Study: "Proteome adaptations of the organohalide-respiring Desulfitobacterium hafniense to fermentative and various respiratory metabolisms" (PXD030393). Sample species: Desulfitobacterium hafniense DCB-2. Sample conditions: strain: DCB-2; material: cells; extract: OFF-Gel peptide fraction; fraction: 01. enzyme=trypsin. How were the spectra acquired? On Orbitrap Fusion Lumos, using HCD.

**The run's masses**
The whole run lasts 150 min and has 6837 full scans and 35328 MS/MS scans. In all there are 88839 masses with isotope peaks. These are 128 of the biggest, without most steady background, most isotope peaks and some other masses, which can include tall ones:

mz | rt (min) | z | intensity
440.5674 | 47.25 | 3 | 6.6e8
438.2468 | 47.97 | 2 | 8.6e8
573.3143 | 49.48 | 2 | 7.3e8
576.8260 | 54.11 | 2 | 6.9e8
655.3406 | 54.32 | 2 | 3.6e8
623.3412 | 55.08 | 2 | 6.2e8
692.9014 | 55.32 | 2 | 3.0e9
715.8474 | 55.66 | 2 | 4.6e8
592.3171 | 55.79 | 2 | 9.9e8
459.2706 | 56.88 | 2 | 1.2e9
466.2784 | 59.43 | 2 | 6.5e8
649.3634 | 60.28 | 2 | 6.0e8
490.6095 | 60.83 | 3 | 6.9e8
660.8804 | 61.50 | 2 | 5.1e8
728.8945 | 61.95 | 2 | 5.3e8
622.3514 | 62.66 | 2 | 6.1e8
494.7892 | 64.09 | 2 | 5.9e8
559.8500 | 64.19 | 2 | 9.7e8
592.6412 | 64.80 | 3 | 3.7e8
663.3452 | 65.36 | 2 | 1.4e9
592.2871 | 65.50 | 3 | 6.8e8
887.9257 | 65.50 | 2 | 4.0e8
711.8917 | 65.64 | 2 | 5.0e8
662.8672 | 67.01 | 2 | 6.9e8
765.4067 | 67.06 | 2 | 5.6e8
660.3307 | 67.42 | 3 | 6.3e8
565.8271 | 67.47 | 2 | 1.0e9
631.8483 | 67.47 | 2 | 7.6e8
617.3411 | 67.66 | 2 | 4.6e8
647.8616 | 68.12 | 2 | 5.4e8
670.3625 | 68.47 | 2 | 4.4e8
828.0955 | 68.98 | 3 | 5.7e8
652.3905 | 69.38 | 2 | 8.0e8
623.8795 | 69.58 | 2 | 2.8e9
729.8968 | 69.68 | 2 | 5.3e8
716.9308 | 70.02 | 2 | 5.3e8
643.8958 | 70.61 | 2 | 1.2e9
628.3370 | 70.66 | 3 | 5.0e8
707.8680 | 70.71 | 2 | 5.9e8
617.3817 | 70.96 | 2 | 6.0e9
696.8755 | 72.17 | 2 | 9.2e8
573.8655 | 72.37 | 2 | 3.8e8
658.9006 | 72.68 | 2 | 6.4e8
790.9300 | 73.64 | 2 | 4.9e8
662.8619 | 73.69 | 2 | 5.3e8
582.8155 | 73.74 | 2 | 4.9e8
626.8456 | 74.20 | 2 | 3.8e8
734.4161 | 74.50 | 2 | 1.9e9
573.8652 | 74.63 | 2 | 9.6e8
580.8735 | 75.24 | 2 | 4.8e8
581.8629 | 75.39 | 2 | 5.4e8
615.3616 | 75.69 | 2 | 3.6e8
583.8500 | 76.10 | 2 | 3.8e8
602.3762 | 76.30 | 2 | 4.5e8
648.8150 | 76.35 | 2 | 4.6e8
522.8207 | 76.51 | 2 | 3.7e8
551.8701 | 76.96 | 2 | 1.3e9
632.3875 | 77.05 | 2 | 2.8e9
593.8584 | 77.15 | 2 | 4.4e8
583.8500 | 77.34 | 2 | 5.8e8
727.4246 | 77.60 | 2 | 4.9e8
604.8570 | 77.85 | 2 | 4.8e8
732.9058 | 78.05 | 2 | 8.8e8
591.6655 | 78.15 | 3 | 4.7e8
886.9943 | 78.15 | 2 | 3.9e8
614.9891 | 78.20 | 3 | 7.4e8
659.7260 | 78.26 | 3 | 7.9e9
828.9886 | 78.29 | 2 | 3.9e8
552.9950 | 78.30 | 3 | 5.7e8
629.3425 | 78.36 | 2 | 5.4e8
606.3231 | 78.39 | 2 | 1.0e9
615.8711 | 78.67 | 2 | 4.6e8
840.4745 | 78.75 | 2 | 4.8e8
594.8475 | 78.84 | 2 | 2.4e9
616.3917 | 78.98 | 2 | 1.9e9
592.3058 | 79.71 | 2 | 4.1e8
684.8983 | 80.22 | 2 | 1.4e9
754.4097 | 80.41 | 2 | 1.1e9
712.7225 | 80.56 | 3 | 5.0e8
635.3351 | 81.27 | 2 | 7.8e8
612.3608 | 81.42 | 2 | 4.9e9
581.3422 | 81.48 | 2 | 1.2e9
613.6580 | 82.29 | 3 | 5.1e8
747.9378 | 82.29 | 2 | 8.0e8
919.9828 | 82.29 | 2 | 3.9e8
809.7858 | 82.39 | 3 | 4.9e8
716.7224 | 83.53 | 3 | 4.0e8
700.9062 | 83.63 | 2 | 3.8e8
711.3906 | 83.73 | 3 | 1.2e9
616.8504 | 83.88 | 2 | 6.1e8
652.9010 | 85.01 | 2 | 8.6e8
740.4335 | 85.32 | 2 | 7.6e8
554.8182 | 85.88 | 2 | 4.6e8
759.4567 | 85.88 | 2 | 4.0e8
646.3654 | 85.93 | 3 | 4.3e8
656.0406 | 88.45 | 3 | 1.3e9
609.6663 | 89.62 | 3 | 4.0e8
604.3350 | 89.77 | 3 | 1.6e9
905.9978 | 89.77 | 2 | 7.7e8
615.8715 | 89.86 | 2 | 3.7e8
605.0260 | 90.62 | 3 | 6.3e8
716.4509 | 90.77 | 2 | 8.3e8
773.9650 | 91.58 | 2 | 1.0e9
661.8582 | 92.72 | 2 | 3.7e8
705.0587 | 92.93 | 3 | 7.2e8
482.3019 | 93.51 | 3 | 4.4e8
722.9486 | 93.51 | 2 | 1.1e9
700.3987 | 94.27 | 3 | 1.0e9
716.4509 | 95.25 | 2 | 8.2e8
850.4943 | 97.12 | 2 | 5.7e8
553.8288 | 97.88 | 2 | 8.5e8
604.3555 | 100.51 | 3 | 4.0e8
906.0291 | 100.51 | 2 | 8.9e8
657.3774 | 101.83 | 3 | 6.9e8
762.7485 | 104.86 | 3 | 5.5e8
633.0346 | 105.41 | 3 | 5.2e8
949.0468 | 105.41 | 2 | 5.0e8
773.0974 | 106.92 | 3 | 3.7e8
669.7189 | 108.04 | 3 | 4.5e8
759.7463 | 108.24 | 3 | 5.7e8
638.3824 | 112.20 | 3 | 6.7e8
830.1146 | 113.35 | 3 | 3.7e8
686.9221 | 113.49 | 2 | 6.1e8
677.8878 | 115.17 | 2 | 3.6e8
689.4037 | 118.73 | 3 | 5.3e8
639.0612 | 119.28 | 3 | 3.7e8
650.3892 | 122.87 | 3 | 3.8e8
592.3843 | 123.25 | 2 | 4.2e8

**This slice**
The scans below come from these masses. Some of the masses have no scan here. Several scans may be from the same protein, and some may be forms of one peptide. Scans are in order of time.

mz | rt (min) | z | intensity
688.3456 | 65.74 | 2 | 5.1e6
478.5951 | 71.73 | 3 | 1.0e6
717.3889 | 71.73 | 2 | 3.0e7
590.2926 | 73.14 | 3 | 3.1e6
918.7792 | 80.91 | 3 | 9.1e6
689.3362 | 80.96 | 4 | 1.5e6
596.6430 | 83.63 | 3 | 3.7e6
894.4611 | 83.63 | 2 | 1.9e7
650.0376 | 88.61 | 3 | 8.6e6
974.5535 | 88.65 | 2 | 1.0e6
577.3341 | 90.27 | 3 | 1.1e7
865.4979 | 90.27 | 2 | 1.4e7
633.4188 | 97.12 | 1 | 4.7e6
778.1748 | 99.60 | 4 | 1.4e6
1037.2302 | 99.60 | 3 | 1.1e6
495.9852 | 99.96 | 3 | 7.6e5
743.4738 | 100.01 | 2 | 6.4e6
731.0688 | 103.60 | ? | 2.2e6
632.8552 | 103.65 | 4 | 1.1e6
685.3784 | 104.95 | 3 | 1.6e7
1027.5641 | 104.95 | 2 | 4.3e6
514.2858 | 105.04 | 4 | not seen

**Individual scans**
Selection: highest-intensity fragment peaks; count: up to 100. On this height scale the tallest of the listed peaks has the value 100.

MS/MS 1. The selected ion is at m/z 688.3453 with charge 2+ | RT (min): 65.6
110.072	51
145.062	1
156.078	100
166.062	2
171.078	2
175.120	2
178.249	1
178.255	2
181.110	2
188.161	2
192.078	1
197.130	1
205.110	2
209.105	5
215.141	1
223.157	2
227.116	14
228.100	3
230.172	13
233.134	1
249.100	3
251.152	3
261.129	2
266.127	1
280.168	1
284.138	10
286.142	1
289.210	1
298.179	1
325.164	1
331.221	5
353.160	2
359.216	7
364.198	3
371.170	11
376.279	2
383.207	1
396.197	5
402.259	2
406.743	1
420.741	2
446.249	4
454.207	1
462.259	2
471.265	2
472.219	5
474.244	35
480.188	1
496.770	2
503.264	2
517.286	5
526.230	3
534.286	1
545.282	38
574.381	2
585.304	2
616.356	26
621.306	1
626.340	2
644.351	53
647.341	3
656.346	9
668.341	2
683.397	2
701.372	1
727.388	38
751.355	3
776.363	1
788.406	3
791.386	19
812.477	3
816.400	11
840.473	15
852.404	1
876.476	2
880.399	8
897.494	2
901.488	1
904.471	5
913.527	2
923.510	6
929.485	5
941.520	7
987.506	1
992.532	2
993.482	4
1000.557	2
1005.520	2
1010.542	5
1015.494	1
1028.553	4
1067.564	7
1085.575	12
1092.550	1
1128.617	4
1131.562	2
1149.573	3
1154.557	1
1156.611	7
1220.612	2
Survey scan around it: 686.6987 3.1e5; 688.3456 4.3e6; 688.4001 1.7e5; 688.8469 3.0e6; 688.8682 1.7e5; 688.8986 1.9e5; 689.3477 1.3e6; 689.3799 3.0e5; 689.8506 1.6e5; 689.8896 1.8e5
Annotation: Imm-H at 110.072, int. SG at 145.062, y1+ at 156.078, int. LT-H2O at 197.130, y2-H2O+ at 209.105, int. LT at 215.141, y2+ at 227.116, whole tag at 230.172, int. M[+15.9949]L-CO at 233.134, int. M[+15.9949]L at 261.129, y3-H2O+ at 266.127, y3+ at 284.138, int. DAV at 286.142, a1+ at 331.221, y4-H2O+ at 353.160, b1+ at 359.216, y4+ at 371.170, a2+ at 446.249, y5-H2O+ at 454.207, y5+ at 472.219, b2+ at 474.244, a3+ at 517.286, b3+ at 545.282, y6+ at 585.304, a4+ at 616.356, b4-H2O+ at 626.340, b4+ at 644.351, precursor-CH4SO++ at 656.346, y7-CH4SO+ at 668.341, b5-CH4SO+ at 727.388, b5+ at 791.386, b6-CH4SO+ at 840.473, a6+ at 876.476, b6+ at 904.471, b7-CH4SO+ at 941.520, b7-H2O+ at 987.506, b7+ at 1005.520, b8-CH4SO+ at 1028.553, b9-CH4SO+ at 1085.575, b8+ at 1092.550, b9-H2O+ at 1131.562, b9+ at 1149.573, b10-CH4SO+ at 1156.611, b10+ at 1220.612
Leading candidate: [+229.1629]-EDAVM[+15.9949]LTSGAH, very strong
Protein: Beta-lactamase domain protein (Dhaf_3607, B8FQT7)

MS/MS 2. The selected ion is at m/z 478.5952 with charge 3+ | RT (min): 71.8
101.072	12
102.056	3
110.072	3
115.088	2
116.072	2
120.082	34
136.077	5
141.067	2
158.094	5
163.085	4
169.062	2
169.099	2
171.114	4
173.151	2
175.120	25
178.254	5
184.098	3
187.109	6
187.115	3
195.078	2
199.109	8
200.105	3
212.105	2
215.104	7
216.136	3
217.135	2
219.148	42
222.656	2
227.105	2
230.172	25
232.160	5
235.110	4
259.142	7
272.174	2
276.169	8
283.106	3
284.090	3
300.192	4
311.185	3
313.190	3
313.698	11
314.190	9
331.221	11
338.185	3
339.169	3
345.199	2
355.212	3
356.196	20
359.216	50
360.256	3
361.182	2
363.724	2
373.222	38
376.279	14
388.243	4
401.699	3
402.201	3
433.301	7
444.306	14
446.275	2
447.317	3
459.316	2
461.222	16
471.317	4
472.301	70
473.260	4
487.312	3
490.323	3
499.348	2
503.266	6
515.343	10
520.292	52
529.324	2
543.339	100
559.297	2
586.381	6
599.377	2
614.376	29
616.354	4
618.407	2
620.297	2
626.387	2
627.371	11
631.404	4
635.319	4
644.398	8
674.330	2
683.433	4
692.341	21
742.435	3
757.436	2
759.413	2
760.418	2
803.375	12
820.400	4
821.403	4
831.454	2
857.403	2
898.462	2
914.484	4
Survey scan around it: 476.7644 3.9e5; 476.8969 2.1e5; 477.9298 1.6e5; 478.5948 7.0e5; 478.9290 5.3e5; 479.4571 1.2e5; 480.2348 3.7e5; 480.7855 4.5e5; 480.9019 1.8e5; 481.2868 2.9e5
Annotation: Imm-Q at 101.072, Imm-E at 102.056, Imm-F at 120.082, y1-NH3+ at 158.094, int. PT-CO at 171.114, y1+ at 175.120, y3++ at 187.115, int. PT at 199.109, int. AQ at 200.105, whole tag at 230.172, y2-NH3+ at 259.142, y2+ at 276.169, a1+ at 331.221, y3-H2O+ at 355.212, y3-NH3+ at 356.196, b1+ at 359.216, y3+ at 373.222, y7-H2O++ at 401.699, a2+ at 444.306, b2+ at 472.301, y4-NH3+ at 503.266, a3+ at 515.343, y4+ at 520.292, b3+ at 543.339, a4+ at 586.381, b4+ at 614.376, y5+ at 635.319, y6-H2O+ at 674.330, y6+ at 692.341, b5+ at 742.435, y7-NH3+ at 803.375, y7+ at 820.400, b7+ at 914.484
Leading candidate: [+229.1629]-EIAAQGDFPTR, very strong
Protein: Penicillin-binding protein 1A (Dhaf_0235, B8G0N4)

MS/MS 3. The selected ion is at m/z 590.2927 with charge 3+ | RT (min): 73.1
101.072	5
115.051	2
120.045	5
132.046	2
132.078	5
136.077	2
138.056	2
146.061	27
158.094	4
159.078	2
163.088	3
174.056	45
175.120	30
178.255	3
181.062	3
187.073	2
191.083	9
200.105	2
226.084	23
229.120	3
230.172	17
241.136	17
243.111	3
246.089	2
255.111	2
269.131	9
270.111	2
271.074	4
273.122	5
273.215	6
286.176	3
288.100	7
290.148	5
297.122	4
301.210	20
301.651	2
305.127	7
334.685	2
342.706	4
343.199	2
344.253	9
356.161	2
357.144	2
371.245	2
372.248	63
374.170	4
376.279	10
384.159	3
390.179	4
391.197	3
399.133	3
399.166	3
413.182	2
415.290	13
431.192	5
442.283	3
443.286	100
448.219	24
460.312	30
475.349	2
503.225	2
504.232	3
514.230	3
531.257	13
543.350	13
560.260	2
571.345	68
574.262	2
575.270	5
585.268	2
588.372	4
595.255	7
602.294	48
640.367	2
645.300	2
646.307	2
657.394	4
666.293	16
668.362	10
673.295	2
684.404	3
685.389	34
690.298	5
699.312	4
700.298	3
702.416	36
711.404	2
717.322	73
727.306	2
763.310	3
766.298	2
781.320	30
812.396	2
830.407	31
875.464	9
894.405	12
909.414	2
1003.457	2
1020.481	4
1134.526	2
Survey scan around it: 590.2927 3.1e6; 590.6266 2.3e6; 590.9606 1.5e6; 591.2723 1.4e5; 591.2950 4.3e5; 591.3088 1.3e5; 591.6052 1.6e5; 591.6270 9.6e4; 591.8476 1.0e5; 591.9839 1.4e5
Annotation: no assignments
Leading candidate: none found

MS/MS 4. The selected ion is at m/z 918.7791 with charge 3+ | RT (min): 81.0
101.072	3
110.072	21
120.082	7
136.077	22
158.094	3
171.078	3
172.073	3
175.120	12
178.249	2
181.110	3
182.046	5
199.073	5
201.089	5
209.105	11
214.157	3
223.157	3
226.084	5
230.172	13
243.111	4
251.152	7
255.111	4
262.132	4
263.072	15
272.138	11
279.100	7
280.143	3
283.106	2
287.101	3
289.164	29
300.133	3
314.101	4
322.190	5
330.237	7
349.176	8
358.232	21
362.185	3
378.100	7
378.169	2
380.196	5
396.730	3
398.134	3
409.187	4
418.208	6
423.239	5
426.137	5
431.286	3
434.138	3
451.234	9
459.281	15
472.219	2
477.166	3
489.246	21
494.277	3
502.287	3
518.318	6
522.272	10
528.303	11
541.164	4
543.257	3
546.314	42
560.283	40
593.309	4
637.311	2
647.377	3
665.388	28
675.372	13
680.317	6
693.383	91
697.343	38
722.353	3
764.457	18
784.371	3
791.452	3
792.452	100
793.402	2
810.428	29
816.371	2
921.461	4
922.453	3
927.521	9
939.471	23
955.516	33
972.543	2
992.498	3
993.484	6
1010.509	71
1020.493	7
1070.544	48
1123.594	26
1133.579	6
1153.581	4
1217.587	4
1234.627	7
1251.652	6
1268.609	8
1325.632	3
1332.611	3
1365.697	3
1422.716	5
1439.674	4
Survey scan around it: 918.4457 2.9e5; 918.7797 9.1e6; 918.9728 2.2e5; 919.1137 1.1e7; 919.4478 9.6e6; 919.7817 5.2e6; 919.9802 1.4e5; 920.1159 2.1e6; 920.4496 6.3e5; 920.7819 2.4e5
Annotation: Imm-Q at 101.072, Imm-H at 110.072, Imm-F at 120.082, Imm-Y at 136.077, y1-NH3+ at 158.094, int. GN at 172.073, y1+ at 175.120, int. HA-CO at 181.110, int. AE at 201.089, int. HA at 209.105, int. LH-CO at 223.157, whole tag at 230.172, int. NQ at 243.111, int. LH at 251.152, int. DM[+15.9949] at 263.072, y2-NH3+ at 272.138, int. YD at 279.100, int. HAA at 280.143, int. DGN at 287.101, y2+ at 289.164, int. GNQ at 300.133, int. LHA at 322.190, a1+ at 330.237, y6++ at 349.176, b1+ at 358.232, int. ELH-H2O at 362.185, int. DM[+15.9949]D at 378.100, int. VYD at 378.169, int. ELH at 380.196, int. HAAE at 409.187, y3+ at 418.208, int. YDM[+15.9949] at 426.137, a2+ at 431.286, int. M[+15.9949]DGN at 434.138, int. AELH at 451.234, b2+ at 459.281, y4-NH3+ at 472.219, y4+ at 489.246, a3+ at 518.318, b3-H2O+ at 528.303, int. YDM[+15.9949]D at 541.164, y5-NH3+ at 543.257, b3+ at 546.314, y5+ at 560.283, a4+ at 665.388, b4-H2O+ at 675.372, y6-NH3+ at 680.317, b4+ at 693.383, y6+ at 697.343, a5+ at 764.457, b5+ at 792.452, y7-NH3+ at 793.402, y7+ at 810.428, y8-H2O+ at 921.461, y8-NH3+ at 922.453, a6+ at 927.521, y8+ at 939.471, b6+ at 955.516, y9-H2O+ at 992.498, y9-NH3+ at 993.484, y9+ at 1010.509, b7+ at 1070.544, y10+ at 1123.594, b8-CH4SO+ at 1153.581, b8+ at 1217.587, y11-NH3+ at 1234.627, y11+ at 1251.652, b9-CH4SO+ at 1268.609, b10-CH4SO+ at 1325.632, b9+ at 1332.611, y12+ at 1365.697, y13+ at 1422.716, b11-CH4SO+ at 1439.674
Leading candidate: [+229.1629]-QTSFVYDM[+15.9949]DGNQIAELHAAENR, very strong
Protein: Penicillin-binding protein 1A (Dhaf_0235, B8G0N4)

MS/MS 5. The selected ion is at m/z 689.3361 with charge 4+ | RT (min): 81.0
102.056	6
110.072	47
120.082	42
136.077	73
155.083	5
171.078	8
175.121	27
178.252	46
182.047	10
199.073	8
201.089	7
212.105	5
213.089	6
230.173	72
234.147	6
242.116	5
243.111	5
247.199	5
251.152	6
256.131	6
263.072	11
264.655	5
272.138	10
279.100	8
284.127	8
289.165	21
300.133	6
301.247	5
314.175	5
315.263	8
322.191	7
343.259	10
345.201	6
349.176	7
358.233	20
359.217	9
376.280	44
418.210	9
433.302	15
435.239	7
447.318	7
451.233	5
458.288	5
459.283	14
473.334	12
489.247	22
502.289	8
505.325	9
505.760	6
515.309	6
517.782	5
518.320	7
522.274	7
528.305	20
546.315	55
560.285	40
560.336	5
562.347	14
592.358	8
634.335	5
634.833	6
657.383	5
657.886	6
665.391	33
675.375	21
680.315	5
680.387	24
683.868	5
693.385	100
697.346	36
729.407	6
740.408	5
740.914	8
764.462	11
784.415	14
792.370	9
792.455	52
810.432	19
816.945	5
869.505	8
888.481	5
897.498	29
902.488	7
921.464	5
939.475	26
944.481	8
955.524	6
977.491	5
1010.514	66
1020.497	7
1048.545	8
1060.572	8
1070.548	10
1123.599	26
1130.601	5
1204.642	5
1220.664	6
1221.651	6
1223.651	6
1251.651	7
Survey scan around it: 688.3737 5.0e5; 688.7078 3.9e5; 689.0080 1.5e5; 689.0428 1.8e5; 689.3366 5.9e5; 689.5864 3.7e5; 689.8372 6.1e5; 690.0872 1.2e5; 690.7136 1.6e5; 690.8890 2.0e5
The same neutral mass as scan 4, at another charge and at about the same time. Recurring here: that scan's y5+, y6+, y6++, y7+, y8+, y9+, y10+ and y11+.
Annotation: Imm-E at 102.056, Imm-H at 110.072, Imm-F at 120.082, Imm-Y at 136.077, y1+ at 175.121, int. AE at 201.089, whole tag at 230.173, int. NQ at 243.111, int. LH at 251.152, int. DM[+15.9949] at 263.072, y2-NH3+ at 272.138, int. YD at 279.100, y2+ at 289.165, int. GNQ at 300.133, int. IAE at 314.175, int. LHA at 322.191, y6++ at 349.176, b1+ at 358.233, y3+ at 418.210, int. AELH at 451.233, b2+ at 459.283, y4+ at 489.247, y9++ at 505.760, a3+ at 518.320, b3-H2O+ at 528.305, b3+ at 546.315, y5+ at 560.285, a4+ at 665.391, b4-H2O+ at 675.375, y6-NH3+ at 680.315, b4+ at 693.385, y6+ at 697.346, a5+ at 764.462, b5+ at 792.455, y7+ at 810.432, y8-H2O+ at 921.464, y8+ at 939.475, b6+ at 955.524, y9+ at 1010.514, b7+ at 1070.548, y10+ at 1123.599, y11+ at 1251.651
Leading candidate: [+229.1629]-QTSFVYDM[+15.9949]DGNQIAELHAAENR, very strong
Protein: Penicillin-binding protein 1A (Dhaf_0235, B8G0N4)

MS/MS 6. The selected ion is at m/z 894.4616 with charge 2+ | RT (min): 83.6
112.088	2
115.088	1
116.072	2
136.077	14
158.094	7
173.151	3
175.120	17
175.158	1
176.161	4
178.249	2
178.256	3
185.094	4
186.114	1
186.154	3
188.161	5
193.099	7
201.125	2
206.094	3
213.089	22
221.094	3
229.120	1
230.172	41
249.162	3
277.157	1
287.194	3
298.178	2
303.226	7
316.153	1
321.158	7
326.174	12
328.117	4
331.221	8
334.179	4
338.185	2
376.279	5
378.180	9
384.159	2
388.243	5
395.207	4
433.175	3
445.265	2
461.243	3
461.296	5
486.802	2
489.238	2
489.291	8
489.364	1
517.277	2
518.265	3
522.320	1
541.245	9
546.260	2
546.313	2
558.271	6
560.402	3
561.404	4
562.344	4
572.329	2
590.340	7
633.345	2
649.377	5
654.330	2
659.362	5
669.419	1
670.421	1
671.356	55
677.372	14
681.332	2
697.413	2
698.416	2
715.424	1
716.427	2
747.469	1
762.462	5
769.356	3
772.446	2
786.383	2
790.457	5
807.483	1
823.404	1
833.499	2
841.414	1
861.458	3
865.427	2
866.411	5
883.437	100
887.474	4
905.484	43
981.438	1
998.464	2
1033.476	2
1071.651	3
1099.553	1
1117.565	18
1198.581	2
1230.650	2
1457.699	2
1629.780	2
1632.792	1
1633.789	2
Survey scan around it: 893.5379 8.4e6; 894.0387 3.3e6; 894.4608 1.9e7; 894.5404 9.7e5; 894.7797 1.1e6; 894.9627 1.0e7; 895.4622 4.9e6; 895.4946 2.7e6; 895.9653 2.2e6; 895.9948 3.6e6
Annotation: Imm-R-NH3 at 112.088, Imm-Y at 136.077, y1-NH3+ at 158.094, y1+ at 175.120, int. DP-CO at 185.094, int. YG-CO at 193.099, int. SL at 201.125, int. DP at 213.089, int. YG at 221.094, int. LD at 229.120, whole tag at 230.172, int. IY-CO at 249.162, int. IY at 277.157, a1+ at 303.226, int. SLD at 316.153, y2-NH3+ at 321.158, int. LDP at 326.174, int. DPD at 328.117, b1+ at 331.221, int. IYG at 334.179, y2+ at 338.185, y3-NH3+ at 378.180, int. YGY at 384.159, b2+ at 388.243, y3+ at 395.207, a3+ at 461.296, int. PDIY at 489.238, b3+ at 489.291, y4-NH3+ at 541.245, int. PDIYG at 546.260, y4+ at 558.271, a4+ at 562.344, b4-H2O+ at 572.329, b4+ at 590.340, a5+ at 649.377, y5-NH3+ at 654.330, b5-H2O+ at 659.362, y5+ at 671.356, b5+ at 677.372, a6+ at 762.462, y6-NH3+ at 769.356, b6-H2O+ at 772.446, y6+ at 786.383, b6+ at 790.457, y7-H2O+ at 865.427, y7-NH3+ at 866.411, y7+ at 883.437, b7-H2O+ at 887.474, b7+ at 905.484, y8-NH3+ at 981.438, y8+ at 998.464, b9-H2O+ at 1099.553, b9+ at 1117.565, y10+ at 1198.581, b10+ at 1230.650, y13+ at 1457.699
Leading candidate: [+229.1629]-TGTTSLDPDIYGYR, very strong
Protein: Penicillin-binding protein 1A (Dhaf_0235, B8G0N4)

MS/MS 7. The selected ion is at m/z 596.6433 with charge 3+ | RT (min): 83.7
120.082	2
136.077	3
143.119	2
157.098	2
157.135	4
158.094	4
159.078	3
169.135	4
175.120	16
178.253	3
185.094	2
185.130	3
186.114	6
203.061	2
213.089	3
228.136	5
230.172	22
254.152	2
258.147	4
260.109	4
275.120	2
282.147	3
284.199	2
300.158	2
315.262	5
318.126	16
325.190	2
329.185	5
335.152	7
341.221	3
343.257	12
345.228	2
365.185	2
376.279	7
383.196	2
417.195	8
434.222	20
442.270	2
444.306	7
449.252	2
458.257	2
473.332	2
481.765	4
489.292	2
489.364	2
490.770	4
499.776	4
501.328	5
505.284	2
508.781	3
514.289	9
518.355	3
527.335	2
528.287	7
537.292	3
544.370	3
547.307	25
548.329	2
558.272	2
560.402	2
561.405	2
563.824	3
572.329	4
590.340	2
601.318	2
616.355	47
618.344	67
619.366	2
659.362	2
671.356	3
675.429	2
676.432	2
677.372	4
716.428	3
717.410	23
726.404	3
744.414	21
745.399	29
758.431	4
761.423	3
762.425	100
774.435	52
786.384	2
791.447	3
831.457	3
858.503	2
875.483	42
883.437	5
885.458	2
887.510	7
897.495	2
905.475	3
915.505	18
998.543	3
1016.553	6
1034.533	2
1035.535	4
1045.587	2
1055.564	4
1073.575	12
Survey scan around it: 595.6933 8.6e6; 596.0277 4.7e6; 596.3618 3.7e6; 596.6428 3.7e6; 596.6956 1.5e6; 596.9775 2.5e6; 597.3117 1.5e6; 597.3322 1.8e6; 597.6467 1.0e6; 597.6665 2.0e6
The same neutral mass as scan 6, at another charge and at about the same time. Shared peaks include that scan's b3+, b4+, b5+, y1+, y4+, y5+, y6+ and y7+.
Annotation: Imm-Y at 136.077, y1-NH3+ at 158.094, y1+ at 175.120, whole tag at 230.172, b3+ at 489.292, y4+ at 558.272, b4-H2O+ at 572.329, b4+ at 590.340, b5-H2O+ at 659.362, y5+ at 671.356, b5+ at 677.372, y6+ at 786.384, y7+ at 883.437
Leading candidate: [+229.1629]-TGTTSLDPDIYGYR, strong
Protein: Penicillin-binding protein 1A (Dhaf_0235, B8G0N4)

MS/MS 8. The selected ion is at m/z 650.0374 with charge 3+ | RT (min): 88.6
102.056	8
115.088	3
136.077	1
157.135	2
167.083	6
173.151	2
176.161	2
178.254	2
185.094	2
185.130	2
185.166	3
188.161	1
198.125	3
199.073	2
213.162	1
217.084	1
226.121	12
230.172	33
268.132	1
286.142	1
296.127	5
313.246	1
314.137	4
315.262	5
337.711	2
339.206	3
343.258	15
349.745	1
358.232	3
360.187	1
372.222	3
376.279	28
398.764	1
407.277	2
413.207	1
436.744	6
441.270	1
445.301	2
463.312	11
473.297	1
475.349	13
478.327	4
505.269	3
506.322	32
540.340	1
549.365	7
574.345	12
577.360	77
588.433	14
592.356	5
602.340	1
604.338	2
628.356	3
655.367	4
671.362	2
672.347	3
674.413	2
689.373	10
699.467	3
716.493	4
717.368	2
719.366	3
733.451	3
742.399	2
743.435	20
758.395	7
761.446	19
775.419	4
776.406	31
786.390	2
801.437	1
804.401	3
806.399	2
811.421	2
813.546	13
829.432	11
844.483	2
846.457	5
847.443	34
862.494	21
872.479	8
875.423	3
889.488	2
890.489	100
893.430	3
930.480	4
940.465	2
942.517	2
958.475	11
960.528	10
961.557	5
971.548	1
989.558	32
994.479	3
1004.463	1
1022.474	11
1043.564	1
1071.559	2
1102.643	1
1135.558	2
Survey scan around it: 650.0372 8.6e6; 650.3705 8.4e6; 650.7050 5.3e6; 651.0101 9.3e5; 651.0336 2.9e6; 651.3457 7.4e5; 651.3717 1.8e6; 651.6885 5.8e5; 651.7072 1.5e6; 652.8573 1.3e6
Annotation: Imm-E at 102.056, whole tag at 230.172, b1+ at 358.232, y1+ at 376.279, y5-NH3++ at 398.764, y5++ at 407.277, b2-CH4SO+ at 441.270, y2+ at 475.349, b2+ at 505.269, b3-CH4SO+ at 540.340, y3+ at 588.433, b3+ at 604.338, b4-CH4SO+ at 655.367, y4-NH3+ at 699.467, y4+ at 716.493, b4+ at 719.366, b5-CH4SO+ at 742.399, b5+ at 806.399, y5+ at 813.546, b6-CH4SO+ at 829.432, b6-H2O+ at 875.423, b6+ at 893.430, b7-CH4SO+ at 958.475, a7+ at 994.479, b7-H2O+ at 1004.463, b7+ at 1022.474, b8-CH4SO+ at 1071.559, b8+ at 1135.558
Leading candidate: [+229.1629]-QM[+15.9949]VDSSEIPQLVK[+229.1629], strong
Protein: Penicillin-binding protein 1A (Dhaf_0235, B8G0N4)

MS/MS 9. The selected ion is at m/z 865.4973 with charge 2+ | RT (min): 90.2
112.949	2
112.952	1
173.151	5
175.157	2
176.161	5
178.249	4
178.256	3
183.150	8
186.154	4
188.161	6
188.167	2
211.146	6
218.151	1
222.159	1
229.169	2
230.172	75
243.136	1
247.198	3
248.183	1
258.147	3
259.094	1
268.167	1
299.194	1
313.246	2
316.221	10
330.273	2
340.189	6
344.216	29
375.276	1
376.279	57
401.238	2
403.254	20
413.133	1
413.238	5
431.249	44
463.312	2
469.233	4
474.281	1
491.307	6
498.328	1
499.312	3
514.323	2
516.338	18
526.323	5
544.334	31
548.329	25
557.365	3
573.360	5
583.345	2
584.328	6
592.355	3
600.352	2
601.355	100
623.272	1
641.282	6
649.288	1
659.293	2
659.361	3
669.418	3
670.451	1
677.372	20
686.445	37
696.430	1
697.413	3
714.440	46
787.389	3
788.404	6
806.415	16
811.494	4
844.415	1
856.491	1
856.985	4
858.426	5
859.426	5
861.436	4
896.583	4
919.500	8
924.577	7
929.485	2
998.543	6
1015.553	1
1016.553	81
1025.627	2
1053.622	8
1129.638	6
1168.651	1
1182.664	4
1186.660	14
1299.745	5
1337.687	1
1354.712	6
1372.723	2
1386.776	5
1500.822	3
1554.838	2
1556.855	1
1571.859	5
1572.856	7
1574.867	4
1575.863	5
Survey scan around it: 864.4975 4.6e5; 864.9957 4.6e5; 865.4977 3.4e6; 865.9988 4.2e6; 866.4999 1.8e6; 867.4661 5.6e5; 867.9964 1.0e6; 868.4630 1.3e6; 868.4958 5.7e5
Annotation: int. LP-CO at 183.150, int. LP at 211.146, whole tag at 230.172, int. LE at 243.136, int. SLG at 258.147, int. EE at 259.094, int. GLP at 268.167, a1+ at 316.221, int. PLE at 340.189, b1+ at 344.216, y1+ at 376.279, a2+ at 403.254, b2-H2O+ at 413.238, b2+ at 431.249, int. PLEE at 469.233, y2-NH3+ at 474.281, y2+ at 491.307, a3+ at 516.338, b3-H2O+ at 526.323, b3+ at 544.334, y3+ at 548.329, a4+ at 573.360, b4-H2O+ at 583.345, b4-NH3+ at 584.328, b4+ at 601.355, int. PLEEGD at 641.282, y4-H2O+ at 659.361, y4+ at 677.372, a5+ at 686.445, b5-H2O+ at 696.430, b5-NH3+ at 697.413, b5+ at 714.440, y5-H2O+ at 788.404, y5+ at 806.415, b6+ at 811.494, precursor-H2O++ at 856.491, precursor-NH3++ at 856.985, a7+ at 896.583, y6+ at 919.500, b7+ at 924.577, y7-H2O+ at 998.543, y7+ at 1016.553, a8+ at 1025.627, b8+ at 1053.622, y8+ at 1129.638, y9-H2O+ at 1168.651, b9+ at 1182.664, y9+ at 1186.660, y10+ at 1299.745, b11-NH3+ at 1337.687, b11+ at 1354.712, y11+ at 1386.776
Leading candidate: [+229.1629]-NSLGLPLEEGDK[+229.1629], very strong
Protein: Penicillin-binding protein 1A (Dhaf_0235, B8G0N4)

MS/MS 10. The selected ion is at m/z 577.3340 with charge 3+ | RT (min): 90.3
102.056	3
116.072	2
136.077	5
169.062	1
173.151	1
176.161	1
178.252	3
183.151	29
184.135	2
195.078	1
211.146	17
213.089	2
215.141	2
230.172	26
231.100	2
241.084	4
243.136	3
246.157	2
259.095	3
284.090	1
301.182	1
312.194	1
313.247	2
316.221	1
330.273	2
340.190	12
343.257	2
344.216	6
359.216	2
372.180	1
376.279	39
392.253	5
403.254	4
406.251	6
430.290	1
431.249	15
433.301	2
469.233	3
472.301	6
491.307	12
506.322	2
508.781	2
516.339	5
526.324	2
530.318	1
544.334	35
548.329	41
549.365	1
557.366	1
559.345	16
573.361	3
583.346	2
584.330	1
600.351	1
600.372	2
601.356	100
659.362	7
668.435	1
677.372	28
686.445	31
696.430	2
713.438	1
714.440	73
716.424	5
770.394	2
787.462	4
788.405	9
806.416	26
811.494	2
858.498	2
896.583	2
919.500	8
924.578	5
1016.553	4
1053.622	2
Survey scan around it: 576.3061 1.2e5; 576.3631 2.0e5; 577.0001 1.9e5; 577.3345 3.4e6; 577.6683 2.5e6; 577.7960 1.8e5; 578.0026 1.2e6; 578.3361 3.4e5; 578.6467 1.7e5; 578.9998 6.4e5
The same neutral mass as scan 9, in a different charge state and at about the same time. Recurring here: that scan's b8+, y1+, y2+, y3+, y4+, y5+, y6+ and y7+.
Annotation: Imm-E at 102.056, int. LP-CO at 183.151, int. LP at 211.146, int. LE-CO at 215.141, whole tag at 230.172, int. EE-CO at 231.100, int. EE-H2O at 241.084, int. LE at 243.136, y2++ at 246.157, int. EE at 259.095, a1+ at 316.221, int. PLE at 340.190, b1+ at 344.216, int. LEE at 372.180, y1+ at 376.279, a2+ at 403.254, b2+ at 431.249, int. PLEE at 469.233, y2+ at 491.307, y7++ at 508.781, a3+ at 516.339, b3-H2O+ at 526.324, y3-H2O+ at 530.318, b3+ at 544.334, y3+ at 548.329, a4+ at 573.361, b4-H2O+ at 583.346, b4-NH3+ at 584.330, b4+ at 601.356, y4-H2O+ at 659.362, y4+ at 677.372, a5+ at 686.445, b5-H2O+ at 696.430, b5+ at 714.440, y5-H2O+ at 788.405, y5+ at 806.416, b6+ at 811.494, a7+ at 896.583, y6+ at 919.500, b7+ at 924.578, y7+ at 1016.553, b8+ at 1053.622
Leading candidate: [+229.1629]-NSLGLPLEEGDK[+229.1629], very strong
Protein: Penicillin-binding protein 1A (Dhaf_0235, B8G0N4)

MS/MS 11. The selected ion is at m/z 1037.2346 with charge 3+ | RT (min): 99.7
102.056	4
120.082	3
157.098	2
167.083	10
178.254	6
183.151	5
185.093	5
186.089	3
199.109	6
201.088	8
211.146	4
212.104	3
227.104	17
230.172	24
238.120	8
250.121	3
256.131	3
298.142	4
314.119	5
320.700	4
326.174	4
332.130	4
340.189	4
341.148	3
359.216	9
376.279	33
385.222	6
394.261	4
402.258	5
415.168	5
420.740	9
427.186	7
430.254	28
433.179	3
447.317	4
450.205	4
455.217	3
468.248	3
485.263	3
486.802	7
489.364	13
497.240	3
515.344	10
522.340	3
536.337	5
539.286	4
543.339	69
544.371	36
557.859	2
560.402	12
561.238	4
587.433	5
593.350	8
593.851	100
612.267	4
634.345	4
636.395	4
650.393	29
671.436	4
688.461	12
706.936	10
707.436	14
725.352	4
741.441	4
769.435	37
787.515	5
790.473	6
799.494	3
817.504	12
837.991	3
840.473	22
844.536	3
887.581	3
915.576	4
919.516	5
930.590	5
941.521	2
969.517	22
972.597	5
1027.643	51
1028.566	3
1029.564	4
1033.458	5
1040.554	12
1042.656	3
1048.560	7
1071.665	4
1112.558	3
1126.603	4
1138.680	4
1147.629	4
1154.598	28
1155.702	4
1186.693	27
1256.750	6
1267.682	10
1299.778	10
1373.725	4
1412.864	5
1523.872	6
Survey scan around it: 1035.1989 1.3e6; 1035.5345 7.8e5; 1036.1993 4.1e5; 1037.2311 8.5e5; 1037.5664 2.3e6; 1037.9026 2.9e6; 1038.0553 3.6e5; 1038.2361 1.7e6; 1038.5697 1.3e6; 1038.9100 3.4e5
Annotation: Imm-E at 102.056, int. PS-CO at 157.098, int. PS-H2O at 167.083, int. LP-CO at 183.151, int. PS at 185.093, int. AN at 186.089, int. PE-CO at 199.109, int. EA at 201.088, int. LP at 211.146, int. PE at 227.104, whole tag at 230.172, int. PSA-H2O at 238.120, int. PSA at 256.131, int. PEA at 298.142, int. PSM[+15.9949]-H2O at 314.119, int. PSM[+15.9949] at 332.130, int. LPE at 340.189, b1+ at 359.216, y1+ at 376.279, a2+ at 402.258, int. PEAE at 427.186, b2+ at 430.254, int. PSM[+15.9949]T at 433.179, int. QPLE at 468.248, y2+ at 489.364, a3+ at 515.344, int. PLEQA at 539.286, b3+ at 543.339, y3+ at 560.402, int. PSM[+15.9949]TQ at 561.238, int. PEAEAN at 612.267, y4-NH3+ at 671.436, y4+ at 688.461, a5+ at 741.441, b5+ at 769.435, y5-H2O+ at 799.494, y5+ at 817.504, b6+ at 840.473, y6+ at 930.590, a7+ at 941.521, b7+ at 969.517, y7+ at 1027.643, b8+ at 1040.554, y19-H2O++ at 1126.603, y8-NH3+ at 1138.680, b9+ at 1154.598, y8+ at 1155.702, y9+ at 1256.750, b10+ at 1267.682, y12-CH4SO+ at 1523.872
Leading candidate: [+229.1629]-EALPEAEANLPSAPSM[+15.9949]TQPLEQALK[+229.1629], very strong
Protein: Prokaryotic membrane lipoprotein lipid attachment site profile (Dhaf_4875, B8G0D3)

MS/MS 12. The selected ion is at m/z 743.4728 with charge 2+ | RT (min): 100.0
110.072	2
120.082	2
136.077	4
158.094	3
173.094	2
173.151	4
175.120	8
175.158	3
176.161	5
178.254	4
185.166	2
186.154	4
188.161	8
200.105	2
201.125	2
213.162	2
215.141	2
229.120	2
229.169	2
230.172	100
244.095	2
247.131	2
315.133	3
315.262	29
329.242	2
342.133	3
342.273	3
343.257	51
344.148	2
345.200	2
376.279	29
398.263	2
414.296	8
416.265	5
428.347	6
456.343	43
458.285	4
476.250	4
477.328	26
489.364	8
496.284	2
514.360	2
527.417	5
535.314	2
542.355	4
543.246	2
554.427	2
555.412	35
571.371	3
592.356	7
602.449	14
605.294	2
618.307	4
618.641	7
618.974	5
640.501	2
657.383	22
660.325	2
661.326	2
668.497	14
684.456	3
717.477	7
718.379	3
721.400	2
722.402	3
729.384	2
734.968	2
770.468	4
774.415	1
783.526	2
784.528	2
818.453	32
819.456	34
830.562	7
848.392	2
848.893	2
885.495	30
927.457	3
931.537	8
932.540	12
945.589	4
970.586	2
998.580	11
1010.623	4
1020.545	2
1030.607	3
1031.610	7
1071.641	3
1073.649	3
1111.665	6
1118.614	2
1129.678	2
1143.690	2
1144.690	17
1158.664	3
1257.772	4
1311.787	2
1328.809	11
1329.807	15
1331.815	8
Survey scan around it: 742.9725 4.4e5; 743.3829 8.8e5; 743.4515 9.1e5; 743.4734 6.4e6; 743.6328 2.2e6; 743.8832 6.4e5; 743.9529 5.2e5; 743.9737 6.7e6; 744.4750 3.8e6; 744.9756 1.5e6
Annotation: whole tag at 230.172, a1+ at 315.262, int. PED at 342.133, b1+ at 343.257, y1+ at 376.279, a2+ at 428.347, b2+ at 456.343, y2+ at 477.328, a3+ at 527.417, b3+ at 555.412, y3+ at 592.356, a4+ at 640.501, b4+ at 668.497, y4+ at 721.400, precursor-NH3++ at 734.968, y5+ at 818.453, y6+ at 931.537, y7+ at 1030.607, y8+ at 1143.690
Leading candidate: [+229.1629]-LLVLPEDTK[+229.1629], very strong
Protein: Beta-lactamase domain protein (Dhaf_3607, B8FQT7)
Likely also present: [+229.1629]-VELLVATDVAAR, charge 2, m/z 743.45; its peaks: y1+ at 175.120, y4+ at 416.265, b2+ at 458.285, b3+ at 571.371, b4+ at 684.456, b5+ at 783.526, b11+ at 1311.787

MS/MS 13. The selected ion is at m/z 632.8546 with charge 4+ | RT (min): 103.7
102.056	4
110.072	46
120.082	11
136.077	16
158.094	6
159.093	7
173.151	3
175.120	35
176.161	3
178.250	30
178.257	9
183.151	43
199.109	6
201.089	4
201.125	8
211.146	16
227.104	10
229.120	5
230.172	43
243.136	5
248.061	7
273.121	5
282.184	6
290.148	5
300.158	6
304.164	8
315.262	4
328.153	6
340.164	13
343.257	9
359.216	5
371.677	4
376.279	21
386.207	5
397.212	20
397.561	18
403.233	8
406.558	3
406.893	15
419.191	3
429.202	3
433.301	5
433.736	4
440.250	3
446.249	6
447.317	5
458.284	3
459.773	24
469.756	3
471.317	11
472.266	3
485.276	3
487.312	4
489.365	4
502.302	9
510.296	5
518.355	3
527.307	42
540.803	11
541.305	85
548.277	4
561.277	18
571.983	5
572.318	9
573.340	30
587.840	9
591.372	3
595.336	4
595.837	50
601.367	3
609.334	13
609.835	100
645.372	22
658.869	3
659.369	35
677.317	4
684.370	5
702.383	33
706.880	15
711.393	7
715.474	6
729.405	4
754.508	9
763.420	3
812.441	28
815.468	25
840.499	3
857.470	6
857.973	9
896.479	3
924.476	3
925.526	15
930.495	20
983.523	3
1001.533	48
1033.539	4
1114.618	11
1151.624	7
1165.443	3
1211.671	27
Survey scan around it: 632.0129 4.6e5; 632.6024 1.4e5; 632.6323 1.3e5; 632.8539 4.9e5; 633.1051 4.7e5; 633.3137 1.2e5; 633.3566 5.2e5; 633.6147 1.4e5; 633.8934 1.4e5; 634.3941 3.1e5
Annotation: Imm-E at 102.056, Imm-H at 110.072, Imm-Y at 136.077, y1-NH3+ at 158.094, y1+ at 175.120, int. PI-CO at 183.151, int. EA at 201.089, int. DI-CO at 201.125, int. PI at 211.146, int. DI at 229.120, whole tag at 230.172, int. IE at 243.136, y2-NH3+ at 273.121, int. PIA at 282.184, y2+ at 290.148, int. IAD at 300.158, y3-NH3+ at 386.207, int. PIAD at 397.212, y3+ at 403.233, b6+++ at 406.893, int. ADIE at 429.202, b2+ at 446.249, b4++ at 459.773, b8+++ at 472.266, y4-NH3+ at 485.276, y4+ at 502.302, int. PIADI at 510.296, b5++ at 541.305, b3+ at 561.277, b11+++ at 571.983, b11+++ iso1 at 572.318, y5+ at 573.340, b6++ at 609.835, b7++ at 659.369, y6-H2O+ at 684.370, y6+ at 702.383, y7+ at 815.468, b11++ at 857.470, b11++ iso1 at 857.973, y8+ at 930.495, y9-H2O+ at 983.523, y9+ at 1001.533, y10+ at 1114.618, y11+ at 1211.671
Leading candidate: [+229.1629]-TDDK[+229.1629]YHVPIADIEAVLDR, very strong
Protein: Prokaryotic membrane lipoprotein lipid attachment site profile (Dhaf_4875, B8G0D3)

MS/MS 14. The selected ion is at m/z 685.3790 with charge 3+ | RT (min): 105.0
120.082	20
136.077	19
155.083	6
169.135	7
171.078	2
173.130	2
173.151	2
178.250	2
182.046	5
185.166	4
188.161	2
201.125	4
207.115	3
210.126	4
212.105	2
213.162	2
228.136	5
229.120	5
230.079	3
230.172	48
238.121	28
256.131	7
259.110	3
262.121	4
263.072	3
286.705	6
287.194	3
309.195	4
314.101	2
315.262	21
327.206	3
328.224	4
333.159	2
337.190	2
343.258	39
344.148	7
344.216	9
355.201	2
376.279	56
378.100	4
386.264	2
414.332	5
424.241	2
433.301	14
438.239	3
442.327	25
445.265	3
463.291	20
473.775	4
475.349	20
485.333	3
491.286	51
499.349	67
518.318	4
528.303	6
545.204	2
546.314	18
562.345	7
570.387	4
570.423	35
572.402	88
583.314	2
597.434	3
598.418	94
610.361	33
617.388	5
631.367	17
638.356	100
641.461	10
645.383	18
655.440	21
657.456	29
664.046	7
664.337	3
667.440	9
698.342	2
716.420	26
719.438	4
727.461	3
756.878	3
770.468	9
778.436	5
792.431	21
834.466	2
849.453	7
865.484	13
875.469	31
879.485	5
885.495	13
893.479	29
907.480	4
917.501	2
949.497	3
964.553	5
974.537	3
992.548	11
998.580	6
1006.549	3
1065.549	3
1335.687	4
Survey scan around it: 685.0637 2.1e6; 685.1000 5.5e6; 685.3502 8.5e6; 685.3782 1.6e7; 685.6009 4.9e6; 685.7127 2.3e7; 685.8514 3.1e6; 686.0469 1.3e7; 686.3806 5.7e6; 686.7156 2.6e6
Annotation: Imm-F at 120.082, whole tag at 230.172, int. PGT-H2O at 238.121, int. PGT at 256.131, y3++ at 286.705, b1+ at 287.194, int. LDD at 344.148, b2+ at 344.216, int. PGTV at 355.201, y1+ at 376.279, int. DDM[+15.9949] at 378.100, a3+ at 463.291, y2+ at 475.349, b3+ at 491.286, y3+ at 572.402, int. PGTVLD at 583.314, a4+ at 610.361, b4+ at 638.356, y4-CH4SO+ at 655.440, precursor-CH4SO+++ at 664.046, y4+ at 719.438, y5-CH4SO+ at 770.468, b6+ at 792.431, y5+ at 834.466, a7+ at 865.484, b7-H2O+ at 875.469, y6-CH4SO+ at 885.495, b7+ at 893.479, y6+ at 949.497, a8+ at 964.553, b8-H2O+ at 974.537, b8+ at 992.548, y7-CH4SO+ at 998.580, b11+ at 1335.687
Leading candidate: [+229.1629]-GGFFPGTVLDDM[+15.9949]PVK[+229.1629], very strong
Protein: Penicillin-binding protein 1A (Dhaf_0235, B8G0N4)

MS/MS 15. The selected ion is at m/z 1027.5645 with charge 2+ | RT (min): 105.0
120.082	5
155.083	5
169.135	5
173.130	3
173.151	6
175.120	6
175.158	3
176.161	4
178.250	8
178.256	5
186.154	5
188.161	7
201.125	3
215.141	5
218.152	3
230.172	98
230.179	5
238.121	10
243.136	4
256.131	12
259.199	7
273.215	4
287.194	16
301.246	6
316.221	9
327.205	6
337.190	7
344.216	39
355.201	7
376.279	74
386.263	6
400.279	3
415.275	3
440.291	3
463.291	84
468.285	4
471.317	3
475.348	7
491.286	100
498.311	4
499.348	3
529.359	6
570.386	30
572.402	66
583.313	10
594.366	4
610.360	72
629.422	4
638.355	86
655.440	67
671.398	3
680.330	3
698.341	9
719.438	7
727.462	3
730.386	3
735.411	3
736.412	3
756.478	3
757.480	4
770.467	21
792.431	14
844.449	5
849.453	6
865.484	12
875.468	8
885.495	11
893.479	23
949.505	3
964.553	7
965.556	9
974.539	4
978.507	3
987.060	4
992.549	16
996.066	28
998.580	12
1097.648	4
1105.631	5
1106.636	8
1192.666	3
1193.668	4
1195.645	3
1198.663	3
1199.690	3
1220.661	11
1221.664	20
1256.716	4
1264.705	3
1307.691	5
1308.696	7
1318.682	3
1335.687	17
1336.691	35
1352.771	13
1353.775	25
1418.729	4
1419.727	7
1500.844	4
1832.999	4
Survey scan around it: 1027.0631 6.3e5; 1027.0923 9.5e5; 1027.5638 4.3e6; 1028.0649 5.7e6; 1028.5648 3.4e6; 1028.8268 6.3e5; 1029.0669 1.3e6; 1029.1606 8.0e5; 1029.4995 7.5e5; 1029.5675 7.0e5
Same neutral mass as scan 14, at another charge and at about the same time. Shared peaks include scan 14's b6+, b7+, b8+, b11+, y1+, y2+, y3+ and y4+.
Annotation: Imm-F at 120.082, int. PG at 155.083, int. TV-CO at 173.130, int. TV at 201.125, whole tag at 230.172, int. PGT-H2O at 238.121, int. PGT at 256.131, a1+ at 259.199, b1+ at 287.194, a2+ at 316.221, b2+ at 344.216, int. PGTV at 355.201, y1+ at 376.279, a3+ at 463.291, int. PGTVL at 468.285, y2+ at 475.348, b3+ at 491.286, y3+ at 572.402, int. PGTVLD at 583.313, a4+ at 610.360, b4+ at 638.355, y4-CH4SO+ at 655.440, y4+ at 719.438, b5+ at 735.411, y5-CH4SO+ at 770.467, b6+ at 792.431, a7+ at 865.484, b7-H2O+ at 875.468, y6-CH4SO+ at 885.495, b7+ at 893.479, a8+ at 964.553, a8+ iso1 at 965.556, b8-H2O+ at 974.539, b8+ at 992.549, y7-CH4SO+ at 998.580, y8-CH4SO+ at 1097.648, b9+ at 1105.631, a10+ at 1192.666, a10+ iso1 at 1193.668, b10+ at 1220.661, a11+ at 1307.691, a11+ iso1 at 1308.696, b11+ at 1335.687, y11-CH4SO+ at 1352.771, b12-CH4SO+ at 1418.729
Leading candidate: [+229.1629]-GGFFPGTVLDDM[+15.9949]PVK[+229.1629], very strong
Protein: Penicillin-binding protein 1A (Dhaf_0235, B8G0N4)

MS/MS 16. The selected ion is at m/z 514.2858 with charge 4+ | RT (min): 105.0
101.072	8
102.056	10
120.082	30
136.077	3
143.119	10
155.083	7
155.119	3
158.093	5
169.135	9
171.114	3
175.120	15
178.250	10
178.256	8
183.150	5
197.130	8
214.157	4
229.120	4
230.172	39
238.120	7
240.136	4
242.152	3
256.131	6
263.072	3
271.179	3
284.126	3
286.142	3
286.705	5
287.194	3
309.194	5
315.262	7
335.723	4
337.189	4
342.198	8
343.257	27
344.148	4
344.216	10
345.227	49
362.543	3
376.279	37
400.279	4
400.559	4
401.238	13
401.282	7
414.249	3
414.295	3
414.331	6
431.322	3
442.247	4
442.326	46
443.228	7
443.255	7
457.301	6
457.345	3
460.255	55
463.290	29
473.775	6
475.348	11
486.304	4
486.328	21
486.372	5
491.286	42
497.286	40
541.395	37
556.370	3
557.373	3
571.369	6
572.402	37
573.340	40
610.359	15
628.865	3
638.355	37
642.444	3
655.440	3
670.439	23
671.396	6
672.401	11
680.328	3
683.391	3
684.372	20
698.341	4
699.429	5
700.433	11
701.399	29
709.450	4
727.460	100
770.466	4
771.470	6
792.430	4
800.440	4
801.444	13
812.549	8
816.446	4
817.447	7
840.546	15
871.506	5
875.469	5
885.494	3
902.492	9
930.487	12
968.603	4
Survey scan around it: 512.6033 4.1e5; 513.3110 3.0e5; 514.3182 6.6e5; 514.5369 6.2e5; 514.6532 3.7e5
The same neutral mass as scan 15, at another charge and at about the same time. Shared peaks include scan 15's b1+, b2+, b3+, b4+, b6+, y1+, y2+ and y3+.
Annotation: Imm-F at 120.082, whole tag at 230.172, int. PGT-H2O at 238.120, int. PGT at 256.131, y3++ at 286.705, b1+ at 287.194, int. LDD at 344.148, b2+ at 344.216, y1+ at 376.279, a3+ at 463.290, y2+ at 475.348, b3+ at 491.286, y3+ at 572.402, a4+ at 610.359, b4+ at 638.355, y4-CH4SO+ at 655.440, y5-CH4SO+ at 770.466, b6+ at 792.430, y5-NH3+ at 817.447, b7-H2O+ at 875.469, y6-CH4SO+ at 885.494
Leading candidate: [+229.1629]-GGFFPGTVLDDM[+15.9949]PVK[+229.1629], very strong
Protein: Penicillin-binding protein 1A (Dhaf_0235, B8G0N4)

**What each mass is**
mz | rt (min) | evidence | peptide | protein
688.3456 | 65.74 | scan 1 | [+229.1629]-EDAVM[+15.9949]LTSGAH | Beta-lactamase domain protein (B8FQT7)
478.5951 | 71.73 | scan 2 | [+229.1629]-EIAAQGDFPTR | Penicillin-binding protein 1A (B8G0N4)
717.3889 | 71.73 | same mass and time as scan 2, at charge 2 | [+229.1629]-EIAAQGDFPTR | Penicillin-binding protein 1A (B8G0N4)
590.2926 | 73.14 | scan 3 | no label | -
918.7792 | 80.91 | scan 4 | [+229.1629]-QTSFVYDM[+15.9949]DGNQIAELHAAENR | Penicillin-binding protein 1A (B8G0N4)
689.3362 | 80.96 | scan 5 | [+229.1629]-QTSFVYDM[+15.9949]DGNQIAELHAAENR | Penicillin-binding protein 1A (B8G0N4)
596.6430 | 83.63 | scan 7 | [+229.1629]-TGTTSLDPDIYGYR | Penicillin-binding protein 1A (B8G0N4)
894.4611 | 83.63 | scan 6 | [+229.1629]-TGTTSLDPDIYGYR | Penicillin-binding protein 1A (B8G0N4)
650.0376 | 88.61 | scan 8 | [+229.1629]-QM[+15.9949]VDSSEIPQLVK[+229.1629] | Penicillin-binding protein 1A (B8G0N4)
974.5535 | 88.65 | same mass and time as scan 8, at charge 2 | [+229.1629]-QM[+15.9949]VDSSEIPQLVK[+229.1629] | Penicillin-binding protein 1A (B8G0N4)
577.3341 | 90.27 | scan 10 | [+229.1629]-NSLGLPLEEGDK[+229.1629] | Penicillin-binding protein 1A (B8G0N4)
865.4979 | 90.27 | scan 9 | [+229.1629]-NSLGLPLEEGDK[+229.1629] | Penicillin-binding protein 1A (B8G0N4)
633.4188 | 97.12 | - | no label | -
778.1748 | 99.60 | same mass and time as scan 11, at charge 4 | [+229.1629]-EALPEAEANLPSAPSM[+15.9949]TQPLEQALK[+229.1629] | Prokaryotic membrane lipoprotein lipid attachment site profile (B8G0D3)
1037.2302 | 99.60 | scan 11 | [+229.1629]-EALPEAEANLPSAPSM[+15.9949]TQPLEQALK[+229.1629] | Prokaryotic membrane lipoprotein lipid attachment site profile (B8G0D3)
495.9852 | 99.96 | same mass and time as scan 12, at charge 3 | [+229.1629]-LLVLPEDTK[+229.1629] | Beta-lactamase domain protein (B8FQT7)
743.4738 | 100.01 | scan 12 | [+229.1629]-LLVLPEDTK[+229.1629] | Beta-lactamase domain protein (B8FQT7)
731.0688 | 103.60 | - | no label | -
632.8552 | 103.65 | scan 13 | [+229.1629]-TDDK[+229.1629]YHVPIADIEAVLDR | Prokaryotic membrane lipoprotein lipid attachment site profile (B8G0D3)
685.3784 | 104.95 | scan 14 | [+229.1629]-GGFFPGTVLDDM[+15.9949]PVK[+229.1629] | Penicillin-binding protein 1A (B8G0N4)
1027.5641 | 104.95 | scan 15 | [+229.1629]-GGFFPGTVLDDM[+15.9949]PVK[+229.1629] | Penicillin-binding protein 1A (B8G0N4)
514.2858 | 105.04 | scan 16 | [+229.1629]-GGFFPGTVLDDM[+15.9949]PVK[+229.1629] | Penicillin-binding protein 1A (B8G0N4)

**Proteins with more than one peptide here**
- Scans 1 and 12: 2 peptides of Beta-lactamase domain protein (Dhaf_3607, B8FQT7). These scans cover residues 80-90 and 175-183 of its 205 residues.
- Scans 2, 4, 5, 6, 7, 8, 9, 10, 14, 15 and 16: 6 peptides of Penicillin-binding protein 1A (Dhaf_0235, B8G0N4). These scans cover residues 64-98, 410-424, 481-492, 584-597 and 692-702 of its 880 residues.
- Scans 11 and 13: 2 peptides of Prokaryotic membrane lipoprotein lipid attachment site profile (Dhaf_4875, B8G0D3). These scans cover residues 24-48 and 106-123 of its 222 residues.